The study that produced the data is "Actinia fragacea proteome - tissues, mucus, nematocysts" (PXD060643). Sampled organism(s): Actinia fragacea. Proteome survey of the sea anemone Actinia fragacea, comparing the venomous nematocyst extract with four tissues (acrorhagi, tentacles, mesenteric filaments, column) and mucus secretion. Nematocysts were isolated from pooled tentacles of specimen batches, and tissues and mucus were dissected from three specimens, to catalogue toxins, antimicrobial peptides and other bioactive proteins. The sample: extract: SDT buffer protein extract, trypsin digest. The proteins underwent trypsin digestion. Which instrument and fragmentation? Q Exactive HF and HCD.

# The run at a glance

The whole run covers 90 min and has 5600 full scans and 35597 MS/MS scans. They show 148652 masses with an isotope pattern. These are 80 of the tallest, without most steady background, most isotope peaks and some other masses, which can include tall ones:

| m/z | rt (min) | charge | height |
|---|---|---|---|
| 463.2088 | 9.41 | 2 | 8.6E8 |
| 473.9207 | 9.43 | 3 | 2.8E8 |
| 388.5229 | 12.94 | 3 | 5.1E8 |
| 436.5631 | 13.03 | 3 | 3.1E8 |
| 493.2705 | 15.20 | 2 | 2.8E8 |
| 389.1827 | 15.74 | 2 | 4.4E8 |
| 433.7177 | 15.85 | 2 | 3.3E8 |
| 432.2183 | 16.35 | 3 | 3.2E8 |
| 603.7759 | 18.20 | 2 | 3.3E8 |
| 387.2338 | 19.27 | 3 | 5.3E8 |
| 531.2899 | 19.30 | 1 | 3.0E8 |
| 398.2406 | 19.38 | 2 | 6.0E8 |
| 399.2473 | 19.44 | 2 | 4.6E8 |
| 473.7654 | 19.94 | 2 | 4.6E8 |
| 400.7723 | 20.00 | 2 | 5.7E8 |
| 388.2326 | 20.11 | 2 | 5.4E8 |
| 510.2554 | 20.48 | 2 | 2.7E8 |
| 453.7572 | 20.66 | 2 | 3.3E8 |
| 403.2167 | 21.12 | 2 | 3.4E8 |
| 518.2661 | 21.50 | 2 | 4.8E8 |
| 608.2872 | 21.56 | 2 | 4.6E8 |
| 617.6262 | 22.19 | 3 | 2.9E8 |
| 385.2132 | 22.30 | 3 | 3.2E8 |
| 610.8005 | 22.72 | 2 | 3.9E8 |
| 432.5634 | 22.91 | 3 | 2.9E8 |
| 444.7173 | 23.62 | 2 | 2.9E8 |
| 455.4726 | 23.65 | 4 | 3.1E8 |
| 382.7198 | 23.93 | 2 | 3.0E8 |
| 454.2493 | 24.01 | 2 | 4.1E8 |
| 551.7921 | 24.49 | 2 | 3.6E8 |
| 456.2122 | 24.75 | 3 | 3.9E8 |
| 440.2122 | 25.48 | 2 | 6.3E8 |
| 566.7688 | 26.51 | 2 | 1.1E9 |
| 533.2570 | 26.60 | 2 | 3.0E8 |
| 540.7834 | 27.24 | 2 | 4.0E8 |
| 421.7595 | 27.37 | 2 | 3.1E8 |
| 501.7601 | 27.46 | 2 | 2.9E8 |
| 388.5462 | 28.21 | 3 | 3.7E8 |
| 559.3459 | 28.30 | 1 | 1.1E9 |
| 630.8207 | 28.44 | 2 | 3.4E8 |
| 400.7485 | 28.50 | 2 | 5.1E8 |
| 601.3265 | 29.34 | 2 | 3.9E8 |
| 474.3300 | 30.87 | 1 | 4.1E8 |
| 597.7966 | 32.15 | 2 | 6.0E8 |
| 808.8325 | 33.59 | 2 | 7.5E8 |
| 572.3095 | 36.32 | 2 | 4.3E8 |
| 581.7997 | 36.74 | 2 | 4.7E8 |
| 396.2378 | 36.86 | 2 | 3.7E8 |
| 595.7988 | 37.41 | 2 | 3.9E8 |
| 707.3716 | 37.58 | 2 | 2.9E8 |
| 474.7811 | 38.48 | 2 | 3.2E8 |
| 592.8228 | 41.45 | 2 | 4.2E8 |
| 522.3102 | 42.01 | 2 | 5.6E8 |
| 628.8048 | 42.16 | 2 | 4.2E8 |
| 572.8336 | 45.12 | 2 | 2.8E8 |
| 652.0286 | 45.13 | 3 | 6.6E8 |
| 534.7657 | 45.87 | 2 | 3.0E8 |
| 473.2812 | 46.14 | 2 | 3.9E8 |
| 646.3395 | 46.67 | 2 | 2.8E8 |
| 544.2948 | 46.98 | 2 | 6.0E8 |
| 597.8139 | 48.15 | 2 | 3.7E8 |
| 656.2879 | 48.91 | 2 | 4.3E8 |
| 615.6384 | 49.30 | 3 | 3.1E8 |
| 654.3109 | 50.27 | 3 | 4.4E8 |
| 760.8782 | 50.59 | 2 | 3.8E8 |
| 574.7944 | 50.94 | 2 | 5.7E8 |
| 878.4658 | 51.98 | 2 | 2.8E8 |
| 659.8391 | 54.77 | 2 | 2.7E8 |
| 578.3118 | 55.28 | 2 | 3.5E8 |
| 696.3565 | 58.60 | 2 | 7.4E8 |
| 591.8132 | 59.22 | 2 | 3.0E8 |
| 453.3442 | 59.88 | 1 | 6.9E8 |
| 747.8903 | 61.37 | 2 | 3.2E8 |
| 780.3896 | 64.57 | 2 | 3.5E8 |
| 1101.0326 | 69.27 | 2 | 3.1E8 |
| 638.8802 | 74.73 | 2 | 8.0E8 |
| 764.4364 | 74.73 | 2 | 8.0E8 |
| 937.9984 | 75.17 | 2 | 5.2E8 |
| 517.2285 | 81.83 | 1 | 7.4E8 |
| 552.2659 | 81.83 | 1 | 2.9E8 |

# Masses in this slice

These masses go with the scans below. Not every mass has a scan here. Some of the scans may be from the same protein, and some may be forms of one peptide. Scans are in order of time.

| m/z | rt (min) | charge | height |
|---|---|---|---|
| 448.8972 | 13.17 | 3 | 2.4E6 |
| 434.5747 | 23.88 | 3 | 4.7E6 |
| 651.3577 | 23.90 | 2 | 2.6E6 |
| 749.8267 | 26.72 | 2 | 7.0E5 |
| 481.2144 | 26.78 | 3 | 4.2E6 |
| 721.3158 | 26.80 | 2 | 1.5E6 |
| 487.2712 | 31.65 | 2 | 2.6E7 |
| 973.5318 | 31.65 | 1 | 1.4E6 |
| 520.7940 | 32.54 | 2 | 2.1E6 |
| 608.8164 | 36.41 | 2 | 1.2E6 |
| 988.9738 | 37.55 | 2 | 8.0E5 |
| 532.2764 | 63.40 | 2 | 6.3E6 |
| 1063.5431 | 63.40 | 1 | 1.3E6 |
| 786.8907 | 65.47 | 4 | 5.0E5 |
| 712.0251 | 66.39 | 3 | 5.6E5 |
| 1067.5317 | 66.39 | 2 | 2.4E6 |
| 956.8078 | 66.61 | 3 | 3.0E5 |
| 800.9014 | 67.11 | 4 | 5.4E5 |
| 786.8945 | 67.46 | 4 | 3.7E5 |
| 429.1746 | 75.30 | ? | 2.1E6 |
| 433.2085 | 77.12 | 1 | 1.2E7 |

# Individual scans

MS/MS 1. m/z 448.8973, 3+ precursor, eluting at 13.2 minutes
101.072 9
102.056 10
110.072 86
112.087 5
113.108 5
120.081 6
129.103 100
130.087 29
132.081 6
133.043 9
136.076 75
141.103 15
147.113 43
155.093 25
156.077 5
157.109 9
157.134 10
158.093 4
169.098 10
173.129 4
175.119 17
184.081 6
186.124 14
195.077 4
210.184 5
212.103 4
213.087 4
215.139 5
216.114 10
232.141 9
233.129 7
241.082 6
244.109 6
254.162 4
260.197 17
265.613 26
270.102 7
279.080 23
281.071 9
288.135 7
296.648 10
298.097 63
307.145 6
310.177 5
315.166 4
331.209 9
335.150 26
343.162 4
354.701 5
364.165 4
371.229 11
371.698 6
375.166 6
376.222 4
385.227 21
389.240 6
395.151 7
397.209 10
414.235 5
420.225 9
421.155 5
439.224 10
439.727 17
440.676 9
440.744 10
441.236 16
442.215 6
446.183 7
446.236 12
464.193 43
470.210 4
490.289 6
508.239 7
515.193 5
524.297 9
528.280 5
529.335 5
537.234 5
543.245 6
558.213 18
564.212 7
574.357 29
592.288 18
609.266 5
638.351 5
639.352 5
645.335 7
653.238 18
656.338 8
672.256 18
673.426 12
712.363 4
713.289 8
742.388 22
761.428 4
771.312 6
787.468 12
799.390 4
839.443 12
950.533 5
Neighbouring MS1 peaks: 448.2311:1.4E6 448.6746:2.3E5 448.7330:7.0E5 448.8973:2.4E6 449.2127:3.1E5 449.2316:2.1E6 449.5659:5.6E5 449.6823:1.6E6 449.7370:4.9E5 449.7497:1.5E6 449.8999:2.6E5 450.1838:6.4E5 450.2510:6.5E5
Proposed peptide: HC(cam)PYNVK(cam)ELK [medium]
What each peak is: 102.056 = Imm-E | 110.072 = Imm-H | 129.103 = y1-H2O+ | 130.087 = y1-NH3+ | 133.043 = Imm-C(cam) | 136.076 = Imm-Y | 147.113 = y1+ | 260.197 = y2+ | 270.102 = a2+ | 298.097 = b2+ | 371.229 = y3-H2O+ | 375.166 = internal PYN | 389.240 = y3+ | 395.151 = b3+ | 414.235 = internal VK(cam)E | 421.155 = internal C(cam)PY | 470.210 = b7-NH3++ | 524.297 = y8++ | 528.280 = internal NVK(cam)E | 543.245 = b8++ | 558.213 = b4+ | 574.357 = y4+ | 672.256 = b5+ | 673.426 = y5+ | 787.468 = y6+ | 950.533 = y7+

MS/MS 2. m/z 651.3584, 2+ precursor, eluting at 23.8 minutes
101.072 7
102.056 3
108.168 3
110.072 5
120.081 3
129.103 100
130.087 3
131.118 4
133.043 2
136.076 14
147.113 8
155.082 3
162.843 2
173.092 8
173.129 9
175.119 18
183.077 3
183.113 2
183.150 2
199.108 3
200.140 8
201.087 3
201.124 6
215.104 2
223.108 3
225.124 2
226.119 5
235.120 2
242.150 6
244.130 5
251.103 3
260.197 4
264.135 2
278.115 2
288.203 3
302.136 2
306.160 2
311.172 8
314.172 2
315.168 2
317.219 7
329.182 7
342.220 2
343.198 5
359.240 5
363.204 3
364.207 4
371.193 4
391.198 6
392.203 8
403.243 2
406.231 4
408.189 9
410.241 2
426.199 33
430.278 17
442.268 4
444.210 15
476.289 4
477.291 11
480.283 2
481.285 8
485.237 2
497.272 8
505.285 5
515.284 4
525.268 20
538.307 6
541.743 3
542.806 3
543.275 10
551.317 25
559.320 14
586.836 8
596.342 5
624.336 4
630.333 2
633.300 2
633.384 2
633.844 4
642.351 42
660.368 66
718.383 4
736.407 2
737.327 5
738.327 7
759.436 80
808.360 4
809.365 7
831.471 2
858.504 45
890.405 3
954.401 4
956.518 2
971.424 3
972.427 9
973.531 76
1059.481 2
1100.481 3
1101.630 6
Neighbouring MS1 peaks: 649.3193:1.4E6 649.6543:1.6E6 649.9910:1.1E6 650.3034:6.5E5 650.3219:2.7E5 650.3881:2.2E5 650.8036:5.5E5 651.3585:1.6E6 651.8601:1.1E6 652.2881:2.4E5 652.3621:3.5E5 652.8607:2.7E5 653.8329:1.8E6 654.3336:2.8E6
Proposed peptide: EAKDVVTEAAIR [high]
What each peak is: 102.056 = a1+ | 173.092 = a2+ | 173.129 = internal VT-CO | 175.119 = y1+ | 183.077 = b2-H2O+ | 183.113 = internal VT-H2O | 200.140 = internal AK | 201.087 = b2+ | 201.124 = internal VT | 215.104 = internal DV | 244.130 = internal KD | 288.203 = y2+ | 302.136 = internal TEA | 311.172 = b3-H2O+ | 314.172 = internal DVV | 315.168 = internal AKD | 329.182 = b3+ | 343.198 = internal KDV | 359.240 = y3+ | 426.199 = b4-H2O+ | 430.278 = y4+ | 442.268 = internal KDVV | 444.210 = b4+ | 515.284 = a5+ | 525.268 = b5-H2O+ | 542.806 = y10-NH3++ | 543.275 = b5+ | 551.317 = y10++ | 559.320 = y5+ | 586.836 = y11++ | 624.336 = b6-H2O+ | 642.351 = b6+ | 660.368 = y6+ | 759.436 = y7+ | 858.504 = y8+ | 973.531 = y9+ | 1101.630 = y10+

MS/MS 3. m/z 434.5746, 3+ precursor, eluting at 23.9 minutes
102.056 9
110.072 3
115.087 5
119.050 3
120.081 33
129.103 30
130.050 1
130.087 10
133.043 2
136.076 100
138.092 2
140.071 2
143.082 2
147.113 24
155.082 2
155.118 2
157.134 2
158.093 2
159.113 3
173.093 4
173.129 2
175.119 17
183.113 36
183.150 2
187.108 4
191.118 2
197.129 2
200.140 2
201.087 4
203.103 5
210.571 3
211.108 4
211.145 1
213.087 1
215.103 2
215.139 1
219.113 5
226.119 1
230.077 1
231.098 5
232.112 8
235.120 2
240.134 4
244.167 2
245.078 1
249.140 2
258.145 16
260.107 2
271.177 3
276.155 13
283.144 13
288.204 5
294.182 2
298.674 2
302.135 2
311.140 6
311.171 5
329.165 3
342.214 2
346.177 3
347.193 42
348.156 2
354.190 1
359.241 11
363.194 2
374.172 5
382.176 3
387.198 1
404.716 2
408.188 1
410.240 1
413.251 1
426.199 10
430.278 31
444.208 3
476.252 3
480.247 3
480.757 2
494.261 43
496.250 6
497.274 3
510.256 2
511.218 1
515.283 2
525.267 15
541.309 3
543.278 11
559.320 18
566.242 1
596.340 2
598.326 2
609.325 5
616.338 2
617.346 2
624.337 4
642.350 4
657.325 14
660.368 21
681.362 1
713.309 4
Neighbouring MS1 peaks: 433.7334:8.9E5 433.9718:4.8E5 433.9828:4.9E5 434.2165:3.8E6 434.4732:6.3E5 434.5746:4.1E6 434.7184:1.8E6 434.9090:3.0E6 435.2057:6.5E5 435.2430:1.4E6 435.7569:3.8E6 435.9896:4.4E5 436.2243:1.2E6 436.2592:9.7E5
The same neutral mass as scan 2, in a different charge state and at about the same time. Recurring here: that scan's b5+, b6+, y1+, y2+, y3+, y4+, y5+ and y6+.
Proposed peptide: EAKDVVTEAAIR [high]
What each peak is: 102.056 = a1+ | 158.093 = y1-NH3+ | 173.093 = a2+ | 175.119 = y1+ | 201.087 = b2+ | 271.177 = y2-NH3+ | 288.204 = y2+ | 302.135 = internal TEA | 311.171 = b3-H2O+ | 342.214 = y3-NH3+ | 359.241 = y3+ | 363.194 = b7-H2O++ | 413.251 = y4-NH3+ | 426.199 = b4-H2O+ | 430.278 = y4+ | 444.208 = b4+ | 515.283 = a5+ | 525.267 = b5-H2O+ | 541.309 = y5-H2O+ | 543.278 = b5+ | 559.320 = y5+ | 624.337 = b6-H2O+ | 642.350 = b6+ | 660.368 = y6+

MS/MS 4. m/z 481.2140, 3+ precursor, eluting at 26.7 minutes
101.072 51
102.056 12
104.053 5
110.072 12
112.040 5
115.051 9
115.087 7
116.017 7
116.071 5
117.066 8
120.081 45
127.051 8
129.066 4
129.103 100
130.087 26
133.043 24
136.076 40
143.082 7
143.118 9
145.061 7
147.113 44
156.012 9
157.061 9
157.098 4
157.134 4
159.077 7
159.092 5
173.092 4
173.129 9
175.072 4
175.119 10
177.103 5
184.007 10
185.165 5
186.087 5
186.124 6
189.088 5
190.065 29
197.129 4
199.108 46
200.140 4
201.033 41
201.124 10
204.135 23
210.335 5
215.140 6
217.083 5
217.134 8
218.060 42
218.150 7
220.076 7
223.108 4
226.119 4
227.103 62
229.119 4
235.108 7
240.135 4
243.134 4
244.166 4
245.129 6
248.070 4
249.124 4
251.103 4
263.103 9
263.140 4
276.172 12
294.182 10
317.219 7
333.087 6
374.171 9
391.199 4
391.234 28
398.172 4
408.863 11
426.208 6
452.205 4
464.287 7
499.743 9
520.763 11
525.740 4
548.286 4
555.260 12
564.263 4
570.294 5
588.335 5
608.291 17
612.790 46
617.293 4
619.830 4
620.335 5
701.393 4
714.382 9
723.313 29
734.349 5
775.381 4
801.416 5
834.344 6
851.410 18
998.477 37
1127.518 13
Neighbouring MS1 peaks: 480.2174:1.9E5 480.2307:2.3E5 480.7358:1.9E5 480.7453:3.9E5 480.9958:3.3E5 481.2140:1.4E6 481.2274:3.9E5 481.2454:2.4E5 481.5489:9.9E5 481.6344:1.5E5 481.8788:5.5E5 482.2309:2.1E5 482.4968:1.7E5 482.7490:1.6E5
Proposed peptide: GC(cam)PEFKDGC(cam)PFK [high]
What each peak is: 102.056 = Imm-E | 120.081 = Imm-F | 129.103 = y1-H2O+ | 130.087 = y1-NH3+ | 133.043 = Imm-C(cam) | 147.113 = y1+ | 190.065 = a2+ | 218.060 = b2+ | 276.172 = y2-H2O+ | 294.182 = y2+ | 333.087 = internal DGC(cam) | 374.171 = internal PEF | 391.199 = internal FKD | 391.234 = y3+ | 408.863 = y10+++ | 426.208 = y7++ | 499.743 = y8++ | 555.260 = y9-H2O++ | 564.263 = y9++ | 608.291 = y5+ | 612.790 = y10++ | 617.293 = internal PEFKD | 723.313 = y6+ | 834.344 = b7+ | 851.410 = y7+ | 998.477 = y8+ | 1127.518 = y9+

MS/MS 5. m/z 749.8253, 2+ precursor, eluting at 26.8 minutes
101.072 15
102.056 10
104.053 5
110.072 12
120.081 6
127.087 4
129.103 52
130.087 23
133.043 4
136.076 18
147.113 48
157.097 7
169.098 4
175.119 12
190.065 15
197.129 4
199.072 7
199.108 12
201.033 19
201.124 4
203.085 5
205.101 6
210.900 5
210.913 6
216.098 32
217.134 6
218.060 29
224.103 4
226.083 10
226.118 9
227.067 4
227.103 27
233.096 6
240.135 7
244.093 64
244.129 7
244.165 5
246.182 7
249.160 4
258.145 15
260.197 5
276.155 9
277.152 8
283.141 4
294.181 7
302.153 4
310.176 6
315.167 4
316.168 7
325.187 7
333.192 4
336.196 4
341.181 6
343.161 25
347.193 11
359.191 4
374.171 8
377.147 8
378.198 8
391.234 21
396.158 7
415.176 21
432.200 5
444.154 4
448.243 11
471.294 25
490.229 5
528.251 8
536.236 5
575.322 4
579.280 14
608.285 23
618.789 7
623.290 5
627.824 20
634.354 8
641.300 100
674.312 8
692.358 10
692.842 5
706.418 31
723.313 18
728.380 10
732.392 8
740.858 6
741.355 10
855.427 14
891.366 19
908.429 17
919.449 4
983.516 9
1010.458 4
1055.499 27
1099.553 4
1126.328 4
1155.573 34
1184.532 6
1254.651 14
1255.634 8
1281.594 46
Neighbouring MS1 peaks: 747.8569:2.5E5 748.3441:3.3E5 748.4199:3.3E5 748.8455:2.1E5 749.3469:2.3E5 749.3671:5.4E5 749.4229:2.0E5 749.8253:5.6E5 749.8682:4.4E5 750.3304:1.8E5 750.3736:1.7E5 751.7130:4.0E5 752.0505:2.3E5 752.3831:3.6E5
Relative to scan 4, this peptide measures about 57.02 Da heavier. Recurring here: that scan's b2+, y1+, y2+, y3+, y5+ and y6+. Shifted by that mass, divided by the ion's charge: scan 4's b7+ to 891.366, y7+ to 908.429, y8+ to 1055.499, y8++ to 528.251, y9+ to 1184.532.
Proposed peptide: GC(cam)PEFK(cam)DGC(cam)PFK [medium]
What each peak is: 102.056 = Imm-E | 120.081 = Imm-F | 129.103 = y1-H2O+ | 130.087 = y1-NH3+ | 133.043 = Imm-C(cam) | 147.113 = y1+ | 190.065 = a2+ | 218.060 = b2+ | 277.152 = y2-NH3+ | 294.181 = y2+ | 374.171 = internal PEF | 391.234 = y3+ | 444.154 = b4+ | 528.251 = y8++ | 608.285 = y5+ | 641.300 = y10++ | 674.312 = internal PEFK(cam)D | 723.313 = y6+ | 891.366 = b7+ | 908.429 = y7+ | 1055.499 = y8+ | 1184.532 = y9+ | 1281.594 = y10+

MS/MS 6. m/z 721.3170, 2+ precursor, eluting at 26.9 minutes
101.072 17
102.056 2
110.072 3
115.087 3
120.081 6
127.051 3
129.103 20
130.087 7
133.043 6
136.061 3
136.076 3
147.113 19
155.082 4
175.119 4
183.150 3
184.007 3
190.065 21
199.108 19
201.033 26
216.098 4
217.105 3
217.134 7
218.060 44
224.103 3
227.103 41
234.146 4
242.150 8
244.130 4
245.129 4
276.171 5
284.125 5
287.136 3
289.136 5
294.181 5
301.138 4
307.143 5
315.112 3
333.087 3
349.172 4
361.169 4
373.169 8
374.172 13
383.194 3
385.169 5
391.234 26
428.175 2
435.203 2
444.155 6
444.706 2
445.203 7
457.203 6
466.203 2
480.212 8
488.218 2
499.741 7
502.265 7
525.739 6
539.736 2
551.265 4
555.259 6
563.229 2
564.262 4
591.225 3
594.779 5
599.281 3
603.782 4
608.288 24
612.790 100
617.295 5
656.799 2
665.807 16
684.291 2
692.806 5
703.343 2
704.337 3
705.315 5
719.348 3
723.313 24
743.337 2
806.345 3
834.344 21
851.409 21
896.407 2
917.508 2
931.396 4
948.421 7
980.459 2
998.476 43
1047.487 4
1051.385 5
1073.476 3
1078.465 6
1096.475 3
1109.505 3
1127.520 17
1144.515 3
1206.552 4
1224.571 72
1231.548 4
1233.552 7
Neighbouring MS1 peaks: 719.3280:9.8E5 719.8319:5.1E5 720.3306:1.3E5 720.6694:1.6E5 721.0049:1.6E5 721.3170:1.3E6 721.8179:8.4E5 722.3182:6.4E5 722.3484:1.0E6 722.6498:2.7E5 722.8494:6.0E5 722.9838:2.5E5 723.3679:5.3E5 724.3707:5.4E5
The same neutral mass as scan 4, in a different charge state and at about the same time. Recurring here: scan 4's y5+, y6+, y7+, y8+, y8++, y9+, y9++ and y10++.
Proposed peptide: GC(cam)PEFKDGC(cam)PFK [high]
What each peak is: 102.056 = Imm-E | 120.081 = Imm-F | 129.103 = y1-H2O+ | 130.087 = y1-NH3+ | 133.043 = Imm-C(cam) | 147.113 = y1+ | 190.065 = a2+ | 199.108 = internal PE-CO | 217.134 = internal PF-CO | 218.060 = b2+ | 227.103 = internal PE | 244.130 = internal KD | 245.129 = internal PF | 276.171 = y2-H2O+ | 294.181 = y2+ | 315.112 = b3+ | 333.087 = internal DGC(cam) | 374.172 = internal PEF | 391.234 = y3+ | 444.155 = b4+ | 499.741 = y8++ | 502.265 = internal PEFK | 551.265 = y4+ | 555.259 = y9-H2O++ | 563.229 = a5+ | 564.262 = y9++ | 591.225 = b5+ | 603.782 = y10-H2O++ | 608.288 = y5+ | 612.790 = y10++ | 617.295 = internal PEFKD | 684.291 = y11-NH3++ | 692.806 = y11++ | 723.313 = y6+ | 806.345 = a7+ | 834.344 = b7+ | 851.409 = y7+ | 980.459 = y8-H2O+ | 998.476 = y8+ | 1109.505 = y9-H2O+ | 1127.520 = y9+ | 1206.552 = y10-H2O+ | 1224.571 = y10+

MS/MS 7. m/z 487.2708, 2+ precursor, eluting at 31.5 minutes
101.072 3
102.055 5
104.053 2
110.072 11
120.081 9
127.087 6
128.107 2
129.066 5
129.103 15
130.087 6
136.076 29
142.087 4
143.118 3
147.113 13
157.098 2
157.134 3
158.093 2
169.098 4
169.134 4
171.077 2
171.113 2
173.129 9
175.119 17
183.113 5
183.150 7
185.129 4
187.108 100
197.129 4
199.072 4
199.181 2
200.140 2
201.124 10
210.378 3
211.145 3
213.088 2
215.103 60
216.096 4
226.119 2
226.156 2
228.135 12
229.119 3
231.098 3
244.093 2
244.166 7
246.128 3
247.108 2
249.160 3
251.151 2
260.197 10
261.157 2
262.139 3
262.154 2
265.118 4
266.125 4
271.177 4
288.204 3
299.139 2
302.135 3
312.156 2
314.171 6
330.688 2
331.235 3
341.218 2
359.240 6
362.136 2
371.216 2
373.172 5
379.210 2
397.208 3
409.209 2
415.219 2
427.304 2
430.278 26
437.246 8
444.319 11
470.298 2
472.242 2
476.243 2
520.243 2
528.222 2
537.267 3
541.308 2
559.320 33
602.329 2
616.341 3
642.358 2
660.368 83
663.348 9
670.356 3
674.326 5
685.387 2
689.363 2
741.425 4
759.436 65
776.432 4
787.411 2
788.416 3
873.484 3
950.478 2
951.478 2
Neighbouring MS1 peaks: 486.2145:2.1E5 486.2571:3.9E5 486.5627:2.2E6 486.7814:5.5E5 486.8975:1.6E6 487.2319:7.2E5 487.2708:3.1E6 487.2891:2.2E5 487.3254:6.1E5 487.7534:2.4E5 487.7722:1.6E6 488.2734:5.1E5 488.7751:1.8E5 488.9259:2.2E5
Relative to scan 3, this peptide measures about 328.17 Da lighter. Recurring here: that scan's y1+, y2+, y3+, y4+, y5+ and y6+. Shifted by that mass: that scan's b5+ to 215.103 (b2+ here), b6+ to 314.171 (b3+ here).
Proposed peptide: DVVTEAAIR [high]
What each peak is: 102.055 = Imm-E | 157.134 = internal AI-CO | 158.093 = y1-NH3+ | 173.129 = internal VT-CO | 175.119 = y1+ | 183.113 = internal VT-H2O | 185.129 = internal AI | 187.108 = a2+ | 201.124 = internal VT | 213.088 = internal TE-H2O | 215.103 = b2+ | 231.098 = internal TE | 271.177 = y2-NH3+ | 288.204 = y2+ | 302.135 = internal TEA | 314.171 = b3+ | 330.688 = y6++ | 359.240 = y3+ | 371.216 = y7-H2O++ | 373.172 = internal TEAA | 397.208 = b4-H2O+ | 415.219 = b4+ | 430.278 = y4+ | 541.308 = y5-H2O+ | 559.320 = y5+ | 642.358 = y6-H2O+ | 660.368 = y6+ | 741.425 = y7-H2O+ | 759.436 = y7+

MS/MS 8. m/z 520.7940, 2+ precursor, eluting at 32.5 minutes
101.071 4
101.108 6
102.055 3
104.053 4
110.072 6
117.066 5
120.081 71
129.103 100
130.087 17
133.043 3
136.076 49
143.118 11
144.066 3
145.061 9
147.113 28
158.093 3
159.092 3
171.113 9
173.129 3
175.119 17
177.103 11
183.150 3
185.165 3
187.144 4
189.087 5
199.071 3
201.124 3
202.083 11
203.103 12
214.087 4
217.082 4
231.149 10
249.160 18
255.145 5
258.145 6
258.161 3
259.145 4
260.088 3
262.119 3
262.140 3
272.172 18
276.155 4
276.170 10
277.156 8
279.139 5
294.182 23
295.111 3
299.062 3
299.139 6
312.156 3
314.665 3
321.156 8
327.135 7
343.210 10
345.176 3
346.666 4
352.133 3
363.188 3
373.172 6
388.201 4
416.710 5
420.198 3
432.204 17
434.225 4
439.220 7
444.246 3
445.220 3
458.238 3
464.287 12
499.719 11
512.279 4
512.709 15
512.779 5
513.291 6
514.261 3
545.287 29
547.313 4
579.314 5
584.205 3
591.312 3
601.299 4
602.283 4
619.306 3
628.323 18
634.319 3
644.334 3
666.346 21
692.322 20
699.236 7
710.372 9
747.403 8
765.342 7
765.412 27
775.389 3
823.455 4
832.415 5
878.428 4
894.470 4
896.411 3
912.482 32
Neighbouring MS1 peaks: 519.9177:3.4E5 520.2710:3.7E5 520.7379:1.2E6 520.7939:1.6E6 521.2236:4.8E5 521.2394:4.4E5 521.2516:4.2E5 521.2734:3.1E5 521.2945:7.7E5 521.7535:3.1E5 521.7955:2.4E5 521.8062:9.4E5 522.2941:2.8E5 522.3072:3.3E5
Proposed peptide: KFVSDGLFK [high]
What each peak is: 101.108 = a1+ | 120.081 = Imm-F | 129.103 = y1-H2O+ | 130.087 = y1-NH3+ | 147.113 = y1+ | 258.161 = b2-H2O+ | 259.145 = b2-NH3+ | 260.088 = internal SDG | 276.170 = b2+ | 277.156 = y2-NH3+ | 294.182 = y2+ | 373.172 = internal SDGL | 464.287 = y4+ | 512.279 = parent-NH3++ | 512.779 = parent-NH3++ M+1 | 579.314 = y5+ | 634.319 = b6+ | 666.346 = y6+ | 747.403 = b7+ | 765.412 = y7+ | 894.470 = b8+ | 912.482 = y8+

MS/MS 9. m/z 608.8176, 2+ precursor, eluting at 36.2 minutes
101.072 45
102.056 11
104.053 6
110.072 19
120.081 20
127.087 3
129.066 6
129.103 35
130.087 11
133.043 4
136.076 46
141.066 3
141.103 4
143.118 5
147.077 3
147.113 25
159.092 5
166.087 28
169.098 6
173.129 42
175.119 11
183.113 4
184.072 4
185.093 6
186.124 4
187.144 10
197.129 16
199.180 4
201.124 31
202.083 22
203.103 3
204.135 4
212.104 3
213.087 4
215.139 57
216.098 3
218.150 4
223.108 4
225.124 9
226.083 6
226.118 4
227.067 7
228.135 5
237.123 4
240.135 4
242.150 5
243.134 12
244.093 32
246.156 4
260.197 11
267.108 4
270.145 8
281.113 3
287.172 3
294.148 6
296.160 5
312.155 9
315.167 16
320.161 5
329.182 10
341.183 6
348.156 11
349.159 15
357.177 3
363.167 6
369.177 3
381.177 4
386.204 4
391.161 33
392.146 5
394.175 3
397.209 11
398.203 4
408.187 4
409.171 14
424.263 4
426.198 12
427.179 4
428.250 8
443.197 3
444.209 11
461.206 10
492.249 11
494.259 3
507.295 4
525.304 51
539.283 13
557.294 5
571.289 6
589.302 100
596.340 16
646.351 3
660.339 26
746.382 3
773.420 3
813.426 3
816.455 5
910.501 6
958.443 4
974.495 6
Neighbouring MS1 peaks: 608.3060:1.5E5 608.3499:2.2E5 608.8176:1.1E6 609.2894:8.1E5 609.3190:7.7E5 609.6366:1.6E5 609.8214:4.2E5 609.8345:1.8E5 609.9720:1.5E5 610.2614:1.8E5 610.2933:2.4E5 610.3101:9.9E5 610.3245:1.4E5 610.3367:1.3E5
Proposed peptide: unknown

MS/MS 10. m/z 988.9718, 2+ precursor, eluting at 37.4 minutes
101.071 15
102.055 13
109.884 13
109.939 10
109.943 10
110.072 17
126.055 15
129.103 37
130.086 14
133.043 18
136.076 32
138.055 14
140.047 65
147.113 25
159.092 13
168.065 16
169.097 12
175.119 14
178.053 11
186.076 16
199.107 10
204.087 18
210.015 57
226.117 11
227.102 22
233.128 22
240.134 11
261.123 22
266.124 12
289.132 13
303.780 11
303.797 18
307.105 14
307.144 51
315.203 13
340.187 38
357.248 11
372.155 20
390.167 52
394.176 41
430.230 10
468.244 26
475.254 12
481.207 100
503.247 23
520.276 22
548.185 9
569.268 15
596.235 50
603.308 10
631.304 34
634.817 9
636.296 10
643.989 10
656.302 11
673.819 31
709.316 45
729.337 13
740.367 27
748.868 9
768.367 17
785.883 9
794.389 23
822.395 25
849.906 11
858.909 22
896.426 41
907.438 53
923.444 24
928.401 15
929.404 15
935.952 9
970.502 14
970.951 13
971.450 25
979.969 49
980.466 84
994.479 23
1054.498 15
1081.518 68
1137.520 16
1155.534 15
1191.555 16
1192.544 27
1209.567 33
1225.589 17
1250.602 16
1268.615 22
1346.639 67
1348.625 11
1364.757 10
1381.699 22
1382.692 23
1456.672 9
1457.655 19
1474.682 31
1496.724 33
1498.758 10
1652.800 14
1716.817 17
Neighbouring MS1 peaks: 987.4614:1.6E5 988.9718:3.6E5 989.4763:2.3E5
Proposed peptide: YPELQHQSATLLDSSC(cam)K [medium]
What each peak is: 101.071 = Imm-Q | 102.055 = Imm-E | 110.072 = Imm-H | 129.103 = y1-H2O+ | 130.086 = y1-NH3+ | 133.043 = Imm-C(cam) | 136.076 = Imm-Y | 147.113 = y1+ | 199.107 = internal PE-CO | 227.102 = internal PE | 233.128 = a2+ | 261.123 = b2+ | 266.124 = internal QH | 289.132 = y2-H2O+ | 307.144 = y2+ | 340.187 = internal PEL | 372.155 = b3-H2O+ | 390.167 = b3+ | 394.176 = y3+ | 468.244 = internal PELQ | 475.254 = a4+ | 481.207 = y4+ | 503.247 = b4+ | 569.268 = b10-H2O++ | 596.235 = y5+ | 603.308 = a5+ | 631.304 = b5+ | 634.817 = b11++ | 673.819 = y12++ | 709.316 = y6+ | 729.337 = y13-NH3++ | 740.367 = b13-NH3++ | 748.868 = b13++ | 768.367 = b6+ | 785.883 = y14-NH3++ | 794.389 = y14++ | 822.395 = y7+ | 849.906 = y15-H2O++ | 858.909 = y15++ | 896.426 = b7+ | 907.438 = y16++ | 923.444 = y8+ | 979.969 = parent-H2O++ | 980.466 = parent-NH3++ | 994.479 = y9+ | 1054.498 = b9+ | 1081.518 = y10+ | 1137.520 = b10-H2O+ | 1155.534 = b10+ | 1191.555 = y11-H2O+ | 1192.544 = y11-NH3+ | 1209.567 = y11+ | 1250.602 = b11-H2O+ | 1268.615 = b11+ | 1346.639 = y12+ | 1381.699 = b12+ | 1382.692 = b12+ M+1 | 1456.672 = y13-H2O+ | 1457.655 = y13-NH3+ | 1474.682 = y13+ | 1496.724 = b13+ | 1652.800 = b15-H2O+ | 1716.817 = y15+

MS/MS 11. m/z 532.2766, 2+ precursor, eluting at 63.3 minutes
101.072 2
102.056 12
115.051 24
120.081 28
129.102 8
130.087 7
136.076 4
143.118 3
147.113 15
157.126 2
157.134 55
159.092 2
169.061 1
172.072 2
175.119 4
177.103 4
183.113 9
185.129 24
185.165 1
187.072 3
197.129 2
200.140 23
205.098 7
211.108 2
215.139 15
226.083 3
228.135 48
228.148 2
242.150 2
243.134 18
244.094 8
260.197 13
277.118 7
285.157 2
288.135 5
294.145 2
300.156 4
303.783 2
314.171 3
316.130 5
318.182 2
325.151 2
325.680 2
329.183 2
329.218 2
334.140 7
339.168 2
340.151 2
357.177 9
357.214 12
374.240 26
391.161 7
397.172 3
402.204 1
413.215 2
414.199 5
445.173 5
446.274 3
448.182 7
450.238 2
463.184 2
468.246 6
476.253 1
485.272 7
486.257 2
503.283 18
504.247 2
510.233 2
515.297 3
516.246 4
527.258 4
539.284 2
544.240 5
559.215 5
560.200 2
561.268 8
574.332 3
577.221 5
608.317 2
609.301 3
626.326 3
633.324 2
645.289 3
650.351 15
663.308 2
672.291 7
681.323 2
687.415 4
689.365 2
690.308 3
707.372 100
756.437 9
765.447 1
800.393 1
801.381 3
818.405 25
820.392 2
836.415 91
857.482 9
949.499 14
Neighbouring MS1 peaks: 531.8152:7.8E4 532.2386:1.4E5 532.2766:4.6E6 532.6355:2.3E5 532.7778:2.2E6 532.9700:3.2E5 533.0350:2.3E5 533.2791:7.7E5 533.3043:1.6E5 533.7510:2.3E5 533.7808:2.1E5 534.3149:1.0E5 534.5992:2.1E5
Proposed peptide: NIGEFEGKLG [high]
What each peak is: 102.056 = Imm-E | 120.081 = Imm-F | 200.140 = a2+ | 211.108 = b2-NH3+ | 228.135 = b2+ | 285.157 = b3+ | 300.156 = internal IGE | 316.130 = internal GEF-H2O | 325.680 = y6++ | 334.140 = internal GEF | 357.214 = y4-NH3+ | 374.240 = y4+ | 397.172 = b4-NH3+ | 414.199 = b4+ | 463.184 = internal GEFE | 485.272 = y5-H2O+ | 486.257 = y5-NH3+ | 503.283 = y5+ | 544.240 = b5-NH3+ | 561.268 = b5+ | 633.324 = y6-NH3+ | 650.351 = y6+ | 690.308 = b6+ | 818.405 = y8-H2O+ | 836.415 = y8+ | 949.499 = y9+

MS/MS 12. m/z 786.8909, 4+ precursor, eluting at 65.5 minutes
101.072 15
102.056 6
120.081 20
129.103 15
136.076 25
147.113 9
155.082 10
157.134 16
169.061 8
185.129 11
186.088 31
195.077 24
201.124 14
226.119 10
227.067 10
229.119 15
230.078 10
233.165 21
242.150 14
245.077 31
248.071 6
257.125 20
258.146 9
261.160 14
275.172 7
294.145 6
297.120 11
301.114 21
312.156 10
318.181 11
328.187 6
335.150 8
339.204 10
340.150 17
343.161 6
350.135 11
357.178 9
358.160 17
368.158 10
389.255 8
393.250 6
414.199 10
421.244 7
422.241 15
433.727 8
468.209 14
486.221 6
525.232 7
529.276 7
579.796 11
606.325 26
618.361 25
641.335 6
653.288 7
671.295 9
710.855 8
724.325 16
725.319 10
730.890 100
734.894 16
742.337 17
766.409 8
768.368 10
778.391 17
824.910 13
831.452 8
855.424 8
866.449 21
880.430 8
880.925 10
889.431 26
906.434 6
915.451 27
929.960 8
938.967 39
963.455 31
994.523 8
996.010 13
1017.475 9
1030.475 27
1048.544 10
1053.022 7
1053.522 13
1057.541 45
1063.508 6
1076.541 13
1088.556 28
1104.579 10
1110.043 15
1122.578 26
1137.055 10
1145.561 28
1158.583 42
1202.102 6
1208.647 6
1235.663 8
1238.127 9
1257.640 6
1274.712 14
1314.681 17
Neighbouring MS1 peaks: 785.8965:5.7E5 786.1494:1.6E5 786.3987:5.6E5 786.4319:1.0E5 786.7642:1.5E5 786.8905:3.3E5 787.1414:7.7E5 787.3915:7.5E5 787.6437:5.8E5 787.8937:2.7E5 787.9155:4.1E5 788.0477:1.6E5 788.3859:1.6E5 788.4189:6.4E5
Proposed peptide: EDLQGQAIANDIVELDYVKN(deam)HC(cam)PVFQK [high]
What each peak is: 101.072 = Imm-Q | 102.056 = a1+ | 120.081 = Imm-F | 129.103 = y1-H2O+ | 136.076 = Imm-Y | 147.113 = y1+ | 157.134 = internal AI-CO | 185.129 = internal AI | 186.088 = internal QG | 201.124 = internal DL-CO | 227.067 = b2-H2O+ | 229.119 = internal DL | 230.078 = internal ND | 242.150 = internal LQ | 245.077 = b2+ | 257.125 = internal GQA | 258.146 = y2-NH3+ | 261.160 = y4++ | 275.172 = y2+ | 301.114 = internal AND | 328.187 = internal DIV | 340.150 = b3-H2O+ | 343.161 = internal NDI | 357.178 = internal DLQ | 358.160 = b3+ | 414.199 = internal DLQG | 422.241 = y3+ | 468.209 = b4-H2O+ | 486.221 = b4+ | 525.232 = b5-H2O+ | 579.796 = y9++ | 618.361 = y5+ | 653.288 = b6-H2O+ | 671.295 = b6+ | 710.855 = y11++ | 724.325 = b7-H2O+ | 742.337 = b7+ | 768.368 = y12++ | 778.391 = y6+ | 824.910 = y13++ | 855.424 = b8+ | 880.430 = y14-H2O++ | 880.925 = y14-NH3++ | 889.431 = y14++ | 915.451 = y7+ | 929.960 = y15-H2O++ | 938.967 = y15++ | 1030.475 = y8+ | 1053.022 = y17++ | 1053.522 = y17++ M+1 | 1110.043 = y18++ | 1137.055 = y19-NH3++ | 1145.561 = y19++ | 1158.583 = y9+ | 1202.102 = y20++ | 1257.640 = y10+

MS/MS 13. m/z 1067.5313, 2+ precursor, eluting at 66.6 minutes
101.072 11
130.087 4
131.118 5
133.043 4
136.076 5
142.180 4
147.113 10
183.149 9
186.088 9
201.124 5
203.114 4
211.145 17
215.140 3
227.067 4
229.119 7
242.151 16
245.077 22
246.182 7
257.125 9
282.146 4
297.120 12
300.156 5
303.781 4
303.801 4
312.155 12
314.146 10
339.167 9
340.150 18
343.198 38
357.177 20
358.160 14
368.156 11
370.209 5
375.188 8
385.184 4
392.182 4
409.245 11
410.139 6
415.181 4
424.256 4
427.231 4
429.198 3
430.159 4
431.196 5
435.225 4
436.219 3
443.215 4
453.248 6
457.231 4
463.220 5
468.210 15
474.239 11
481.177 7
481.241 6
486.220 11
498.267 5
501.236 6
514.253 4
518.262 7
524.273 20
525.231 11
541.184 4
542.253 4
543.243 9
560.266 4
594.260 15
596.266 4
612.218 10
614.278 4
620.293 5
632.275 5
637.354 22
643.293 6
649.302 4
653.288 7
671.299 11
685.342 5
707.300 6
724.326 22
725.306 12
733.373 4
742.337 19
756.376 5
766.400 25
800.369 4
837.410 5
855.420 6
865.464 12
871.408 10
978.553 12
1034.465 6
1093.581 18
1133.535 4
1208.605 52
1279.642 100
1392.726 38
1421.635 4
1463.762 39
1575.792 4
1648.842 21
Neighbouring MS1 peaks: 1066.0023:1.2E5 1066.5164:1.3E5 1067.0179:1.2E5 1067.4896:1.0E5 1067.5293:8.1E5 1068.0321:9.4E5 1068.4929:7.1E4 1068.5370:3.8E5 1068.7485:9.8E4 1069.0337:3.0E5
Compared with scan 12, the neutral mass is about 1010.49 Da lighter. The peaks in common include scan 12's b2+, b3+, b4+, b6+, b7+, b8+ and y1+.
Proposed peptide: EDLQGQAIAN(deam)DIVELDYVK [high]
What each peak is: 101.072 = Imm-Q | 130.087 = y1-NH3+ | 136.076 = Imm-Y | 147.113 = y1+ | 186.088 = internal QG | 201.124 = internal DL-CO | 227.067 = b2-H2O+ | 229.119 = internal DL | 242.151 = internal LQ | 245.077 = b2+ | 246.182 = y2+ | 257.125 = internal GQA | 300.156 = internal IAN(deam) | 314.146 = internal QGQ | 340.150 = b3-H2O+ | 357.177 = internal DLQ | 358.160 = b3+ | 370.209 = internal GQAI | 385.184 = internal QGQA | 392.182 = internal LDY | 409.245 = y3+ | 415.181 = internal IAN(deam)D | 427.231 = internal LQGQ | 443.215 = internal N(deam)DIV | 457.231 = internal DIVE | 468.210 = b4-H2O+ | 486.220 = b4+ | 524.273 = y4+ | 525.231 = b5-H2O+ | 543.243 = b5+ | 637.354 = y5+ | 653.288 = b6-H2O+ | 671.299 = b6+ | 724.326 = b7-H2O+ | 725.306 = b7-NH3+ | 742.337 = b7+ | 766.400 = y6+ | 837.410 = b8-H2O+ | 855.420 = b8+ | 865.464 = y7+ | 978.553 = y8+ | 1093.581 = y9+ | 1208.605 = y10+ | 1279.642 = y11+ | 1392.726 = y12+ | 1463.762 = y13+ | 1648.842 = y15+

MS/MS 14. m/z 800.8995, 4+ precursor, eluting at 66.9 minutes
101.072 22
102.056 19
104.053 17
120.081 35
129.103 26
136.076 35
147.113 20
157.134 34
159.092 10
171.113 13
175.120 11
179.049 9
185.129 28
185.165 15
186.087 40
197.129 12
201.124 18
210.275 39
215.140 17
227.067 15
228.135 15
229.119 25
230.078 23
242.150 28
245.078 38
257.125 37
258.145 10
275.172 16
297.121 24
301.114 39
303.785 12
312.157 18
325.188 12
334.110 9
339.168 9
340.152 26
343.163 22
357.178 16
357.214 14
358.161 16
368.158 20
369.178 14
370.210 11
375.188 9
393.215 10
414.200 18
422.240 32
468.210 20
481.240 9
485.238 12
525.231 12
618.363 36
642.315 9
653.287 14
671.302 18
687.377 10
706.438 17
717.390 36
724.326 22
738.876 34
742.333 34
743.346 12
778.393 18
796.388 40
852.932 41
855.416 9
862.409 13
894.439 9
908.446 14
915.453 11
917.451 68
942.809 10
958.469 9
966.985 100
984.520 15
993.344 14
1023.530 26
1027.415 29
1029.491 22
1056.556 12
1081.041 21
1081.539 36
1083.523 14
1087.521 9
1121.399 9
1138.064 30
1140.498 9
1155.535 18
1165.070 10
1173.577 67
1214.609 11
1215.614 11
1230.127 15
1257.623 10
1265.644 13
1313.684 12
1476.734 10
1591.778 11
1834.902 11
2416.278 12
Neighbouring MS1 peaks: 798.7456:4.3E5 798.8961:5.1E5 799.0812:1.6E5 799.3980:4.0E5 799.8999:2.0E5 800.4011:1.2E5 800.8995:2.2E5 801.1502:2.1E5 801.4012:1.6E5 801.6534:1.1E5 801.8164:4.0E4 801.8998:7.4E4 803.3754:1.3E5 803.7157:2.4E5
Compared with scan 12, this peptide measures about 56.03 Da heavier. The peaks in common include scan 12's b7+, b8+, y1+, y2+, y3+, y5+, y6+ and y7+. Shifted by that mass, divided by the ion's charge: that scan's y9+ to 1214.609, y10+ to 1313.684, y11++ to 738.876, y12++ to 796.388, y13++ to 852.932.
Proposed peptide: EDLQGQAIANDIVELDYVK(cam)NHC(cam)PVFQK [fairly high]
What each peak is: 101.072 = Imm-Q | 102.056 = a1+ | 120.081 = Imm-F | 129.103 = y1-H2O+ | 136.076 = Imm-Y | 147.113 = y1+ | 157.134 = internal AI-CO | 185.129 = internal AI | 186.087 = internal QG | 197.129 = internal PV | 201.124 = internal DL-CO | 227.067 = b2-H2O+ | 229.119 = internal DL | 230.078 = internal ND | 242.150 = internal LQ | 245.078 = b2+ | 257.125 = internal GQA | 258.145 = y2-NH3+ | 275.172 = y2+ | 301.114 = internal AND | 340.152 = b3-H2O+ | 343.163 = internal NDI | 357.178 = internal DLQ | 358.161 = b3+ | 370.210 = internal GQAI | 414.200 = internal DLQG | 422.240 = y3+ | 468.210 = b4-H2O+ | 525.231 = b5-H2O+ | 618.363 = y5+ | 653.287 = b6-H2O+ | 671.302 = b6+ | 724.326 = b7-H2O+ | 738.876 = y11++ | 742.333 = b7+ | 778.393 = y6+ | 796.388 = y12++ | 852.932 = y13++ | 855.416 = b8+ | 908.446 = b9-H2O+ | 915.453 = y7+ | 917.451 = y14++ | 958.469 = y15-NH3++ | 966.985 = y15++ | 1023.530 = y16++ | 1029.491 = y8+ | 1081.041 = y17++ | 1081.539 = y17++ M+1 | 1138.064 = y18++ | 1155.535 = b11+ | 1165.070 = y19-NH3++ | 1173.577 = y19++ | 1214.609 = y9+ | 1215.614 = y9+ M+1 | 1230.127 = y20++ | 1265.644 = y21++ | 1313.684 = y10+ | 1476.734 = y11+ | 1591.778 = y12+

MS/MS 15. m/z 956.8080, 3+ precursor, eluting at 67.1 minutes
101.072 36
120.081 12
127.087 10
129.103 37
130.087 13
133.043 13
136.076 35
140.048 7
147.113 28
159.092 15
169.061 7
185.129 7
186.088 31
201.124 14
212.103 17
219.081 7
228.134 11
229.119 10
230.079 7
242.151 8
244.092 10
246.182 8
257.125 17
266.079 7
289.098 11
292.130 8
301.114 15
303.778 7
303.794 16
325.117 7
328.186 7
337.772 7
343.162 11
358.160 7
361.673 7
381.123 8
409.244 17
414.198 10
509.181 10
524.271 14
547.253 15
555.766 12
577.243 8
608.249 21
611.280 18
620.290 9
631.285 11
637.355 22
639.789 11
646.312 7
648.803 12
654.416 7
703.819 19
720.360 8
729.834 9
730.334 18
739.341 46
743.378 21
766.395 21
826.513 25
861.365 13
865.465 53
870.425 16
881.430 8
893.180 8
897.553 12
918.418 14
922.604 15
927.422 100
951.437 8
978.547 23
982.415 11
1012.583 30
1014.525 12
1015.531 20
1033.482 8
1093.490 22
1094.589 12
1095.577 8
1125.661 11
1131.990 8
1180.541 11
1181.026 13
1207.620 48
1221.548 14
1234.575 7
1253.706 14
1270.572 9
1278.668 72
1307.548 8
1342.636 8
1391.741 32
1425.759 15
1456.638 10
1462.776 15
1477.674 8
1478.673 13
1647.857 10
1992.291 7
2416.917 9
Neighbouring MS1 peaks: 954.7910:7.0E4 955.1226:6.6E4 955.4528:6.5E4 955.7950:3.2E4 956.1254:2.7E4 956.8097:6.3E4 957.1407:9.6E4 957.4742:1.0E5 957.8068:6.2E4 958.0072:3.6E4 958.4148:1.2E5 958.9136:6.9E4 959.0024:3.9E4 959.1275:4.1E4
Relative to scan 13, the neutral mass is about 734.35 Da heavier. The peaks in common include scan 13's y1+, y2+, y3+, y4+, y5+, y6+, y7+ and y8+.
Proposed peptide: YGC(cam)QVKEDLQGQAIANDIVELDYVK [high]
What each peak is: 101.072 = Imm-Q | 129.103 = y1-H2O+ | 130.087 = y1-NH3+ | 133.043 = Imm-C(cam) | 136.076 = Imm-Y | 147.113 = y1+ | 246.182 = y2+ | 257.125 = internal GQA | 301.114 = internal AND | 328.186 = internal DIV | 343.162 = internal NDI | 358.160 = internal EDL | 381.123 = b3+ | 409.244 = y3+ | 414.198 = internal DLQG | 509.181 = b4+ | 524.271 = y4+ | 547.253 = b9++ | 608.249 = b5+ | 611.280 = b10++ | 631.285 = b11-NH3++ | 637.355 = y5+ | 639.789 = b11++ | 703.819 = b12++ | 730.334 = b13-H2O++ | 739.341 = b13++ | 766.395 = y6+ | 865.465 = y7+ | 978.547 = y8+ | 1093.490 = b9+ | 1207.620 = y10+ | 1221.548 = b10+ | 1278.668 = y11+ | 1391.741 = y12+ | 1462.776 = y13+ | 1477.674 = b13+ | 1478.673 = b13+ M+1 | 1647.857 = y15+

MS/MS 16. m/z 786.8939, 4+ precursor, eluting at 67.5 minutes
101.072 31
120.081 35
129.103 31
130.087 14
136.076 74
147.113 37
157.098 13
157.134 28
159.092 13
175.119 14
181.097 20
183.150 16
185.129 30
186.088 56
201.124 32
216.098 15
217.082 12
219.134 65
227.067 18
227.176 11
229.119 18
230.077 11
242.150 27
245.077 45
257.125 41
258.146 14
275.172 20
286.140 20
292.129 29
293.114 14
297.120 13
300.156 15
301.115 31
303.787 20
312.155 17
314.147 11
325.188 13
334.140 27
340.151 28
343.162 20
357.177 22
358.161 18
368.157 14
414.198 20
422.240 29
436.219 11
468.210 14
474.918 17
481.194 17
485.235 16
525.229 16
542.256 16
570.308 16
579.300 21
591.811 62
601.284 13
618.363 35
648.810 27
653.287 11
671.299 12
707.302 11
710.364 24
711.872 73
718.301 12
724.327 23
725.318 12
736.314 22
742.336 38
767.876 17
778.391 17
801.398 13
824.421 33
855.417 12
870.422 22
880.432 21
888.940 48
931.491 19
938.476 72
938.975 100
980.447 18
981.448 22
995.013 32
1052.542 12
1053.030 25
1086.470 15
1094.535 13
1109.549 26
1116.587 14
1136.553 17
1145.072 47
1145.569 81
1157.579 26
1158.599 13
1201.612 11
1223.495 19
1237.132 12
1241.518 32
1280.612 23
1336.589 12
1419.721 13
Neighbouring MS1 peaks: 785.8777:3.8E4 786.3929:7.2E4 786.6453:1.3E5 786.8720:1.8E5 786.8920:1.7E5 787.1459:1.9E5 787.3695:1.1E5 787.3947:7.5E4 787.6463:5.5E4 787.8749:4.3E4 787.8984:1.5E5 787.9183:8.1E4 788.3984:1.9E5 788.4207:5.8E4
Proposed peptide: EDLQGQAIANDIVELDYVKNHC(cam)PVFQK via the M+1 peak [high]
What each peak is: 101.072 = Imm-Q | 120.081 = Imm-F | 129.103 = y1-H2O+ | 130.087 = y1-NH3+ | 136.076 = Imm-Y | 147.113 = y1+ | 217.082 = a2+ | 227.067 = b2-H2O+ | 245.077 = b2+ | 257.125 = internal GQA | 258.146 = y2-NH3+ | 275.172 = y2+ | 301.115 = internal AND | 314.147 = internal QGQ | 340.151 = b3-H2O+ | 343.162 = internal NDI | 357.177 = internal DLQ | 358.161 = b3+ | 414.198 = internal DLQG | 422.240 = y3+ | 468.210 = b4-H2O+ | 525.229 = b5-H2O+ | 579.300 = y9++ | 618.363 = y5+ | 653.287 = b6-H2O+ | 671.299 = b6+ | 710.364 = y11++ | 724.327 = b7-H2O+ | 742.336 = b7+ | 767.876 = y12++ | 778.391 = y6+ | 824.421 = y13++ | 855.417 = b8+ | 880.432 = y14-NH3++ | 888.940 = y14++ | 938.476 = y15++ | 938.975 = y15++ M+1 | 995.013 = y16++ | 1109.549 = y18++ | 1136.553 = y19-NH3++ | 1145.072 = y19++ | 1145.569 = y19++ M+1 | 1157.579 = y9+ | 1201.612 = y20++ | 1237.132 = y21++ | 1419.721 = y11+

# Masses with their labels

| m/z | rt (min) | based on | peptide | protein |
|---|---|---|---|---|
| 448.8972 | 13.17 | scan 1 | HC(cam)PYNVK(cam)ELK (uncertain) | a variant or close relative of Uncharacterized protein LOC116290938 (A0A6P8HMQ5), if the peptide is right |
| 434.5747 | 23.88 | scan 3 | EAKDVVTEAAIR | Receptor expression-enhancing protein (A0A6P8J6W4) |
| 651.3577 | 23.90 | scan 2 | EAKDVVTEAAIR | Receptor expression-enhancing protein (A0A6P8J6W4) |
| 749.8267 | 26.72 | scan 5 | GC(cam)PEFK(cam)DGC(cam)PFK (uncertain) | a variant or close relative of Uncharacterized protein LOC116290938 (A0A6P8HMQ5), if the peptide is right |
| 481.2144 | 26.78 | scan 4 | GC(cam)PEFKDGC(cam)PFK | a variant or close relative of Uncharacterized protein LOC116290938 (A0A6P8HMQ5) |
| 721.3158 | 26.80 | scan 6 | GC(cam)PEFKDGC(cam)PFK | a variant or close relative of Uncharacterized protein LOC116290938 (A0A6P8HMQ5) |
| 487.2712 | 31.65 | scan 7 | DVVTEAAIR | Receptor expression-enhancing protein (A0A6P8J6W4) |
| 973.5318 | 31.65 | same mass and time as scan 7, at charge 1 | DVVTEAAIR | Receptor expression-enhancing protein (A0A6P8J6W4) |
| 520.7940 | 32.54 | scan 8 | KFVSDGLFK | 40S ribosomal protein S3 (A0A6P8IHX1) |
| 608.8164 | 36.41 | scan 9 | unassigned | - |
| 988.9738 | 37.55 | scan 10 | YPELQHQSATLLDSSC(cam)K (uncertain) | - |
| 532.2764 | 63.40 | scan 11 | NIGEFEGKLG | a variant or close relative of Uncharacterized protein LOC116290938 (A0A6P8HMQ5) |
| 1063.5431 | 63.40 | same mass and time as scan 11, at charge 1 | NIGEFEGKLG | a variant or close relative of Uncharacterized protein LOC116290938 (A0A6P8HMQ5) |
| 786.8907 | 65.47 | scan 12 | EDLQGQAIANDIVELDYVKN(deam)HC(cam)PVFQK | a variant or close relative of Uncharacterized protein LOC116290938 (A0A6P8HMQ5) |
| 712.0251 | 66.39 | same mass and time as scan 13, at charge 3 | EDLQGQAIAN(deam)DIVELDYVK | a variant or close relative of Uncharacterized protein LOC116290938 (A0A6P8HMQ5) |
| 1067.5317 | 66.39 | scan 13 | EDLQGQAIAN(deam)DIVELDYVK | a variant or close relative of Uncharacterized protein LOC116290938 (A0A6P8HMQ5) |
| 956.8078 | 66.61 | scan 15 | YGC(cam)QVKEDLQGQAIANDIVELDYVK | a variant or close relative of Uncharacterized protein LOC116290938 (A0A6P8HMQ5) |
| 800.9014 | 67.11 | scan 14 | EDLQGQAIANDIVELDYVK(cam)NHC(cam)PVFQK | a variant or close relative of Uncharacterized protein LOC116290938 (A0A6P8HMQ5) |
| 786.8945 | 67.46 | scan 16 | EDLQGQAIANDIVELDYVKNHC(cam)PVFQK via the M+1 peak | a variant or close relative of Uncharacterized protein LOC116290938 (A0A6P8HMQ5) |
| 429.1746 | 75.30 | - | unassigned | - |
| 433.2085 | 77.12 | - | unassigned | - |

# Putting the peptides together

- Scans 2, 3 and 7: 2 peptides of Receptor expression-enhancing protein (LOC116307496, A0A6P8J6W4, Actinia tenebrosa). These scans cover residues 175-186 of its 195 residues.
- Scans 4, 6, 11, 12, 13, 14, 15 and 16: 5 peptides of Uncharacterized protein LOC116290938 (LOC116290938, A0A6P8HMQ5, Actinia tenebrosa) or of its close relatives. Scans 1 and 5 may belong here too.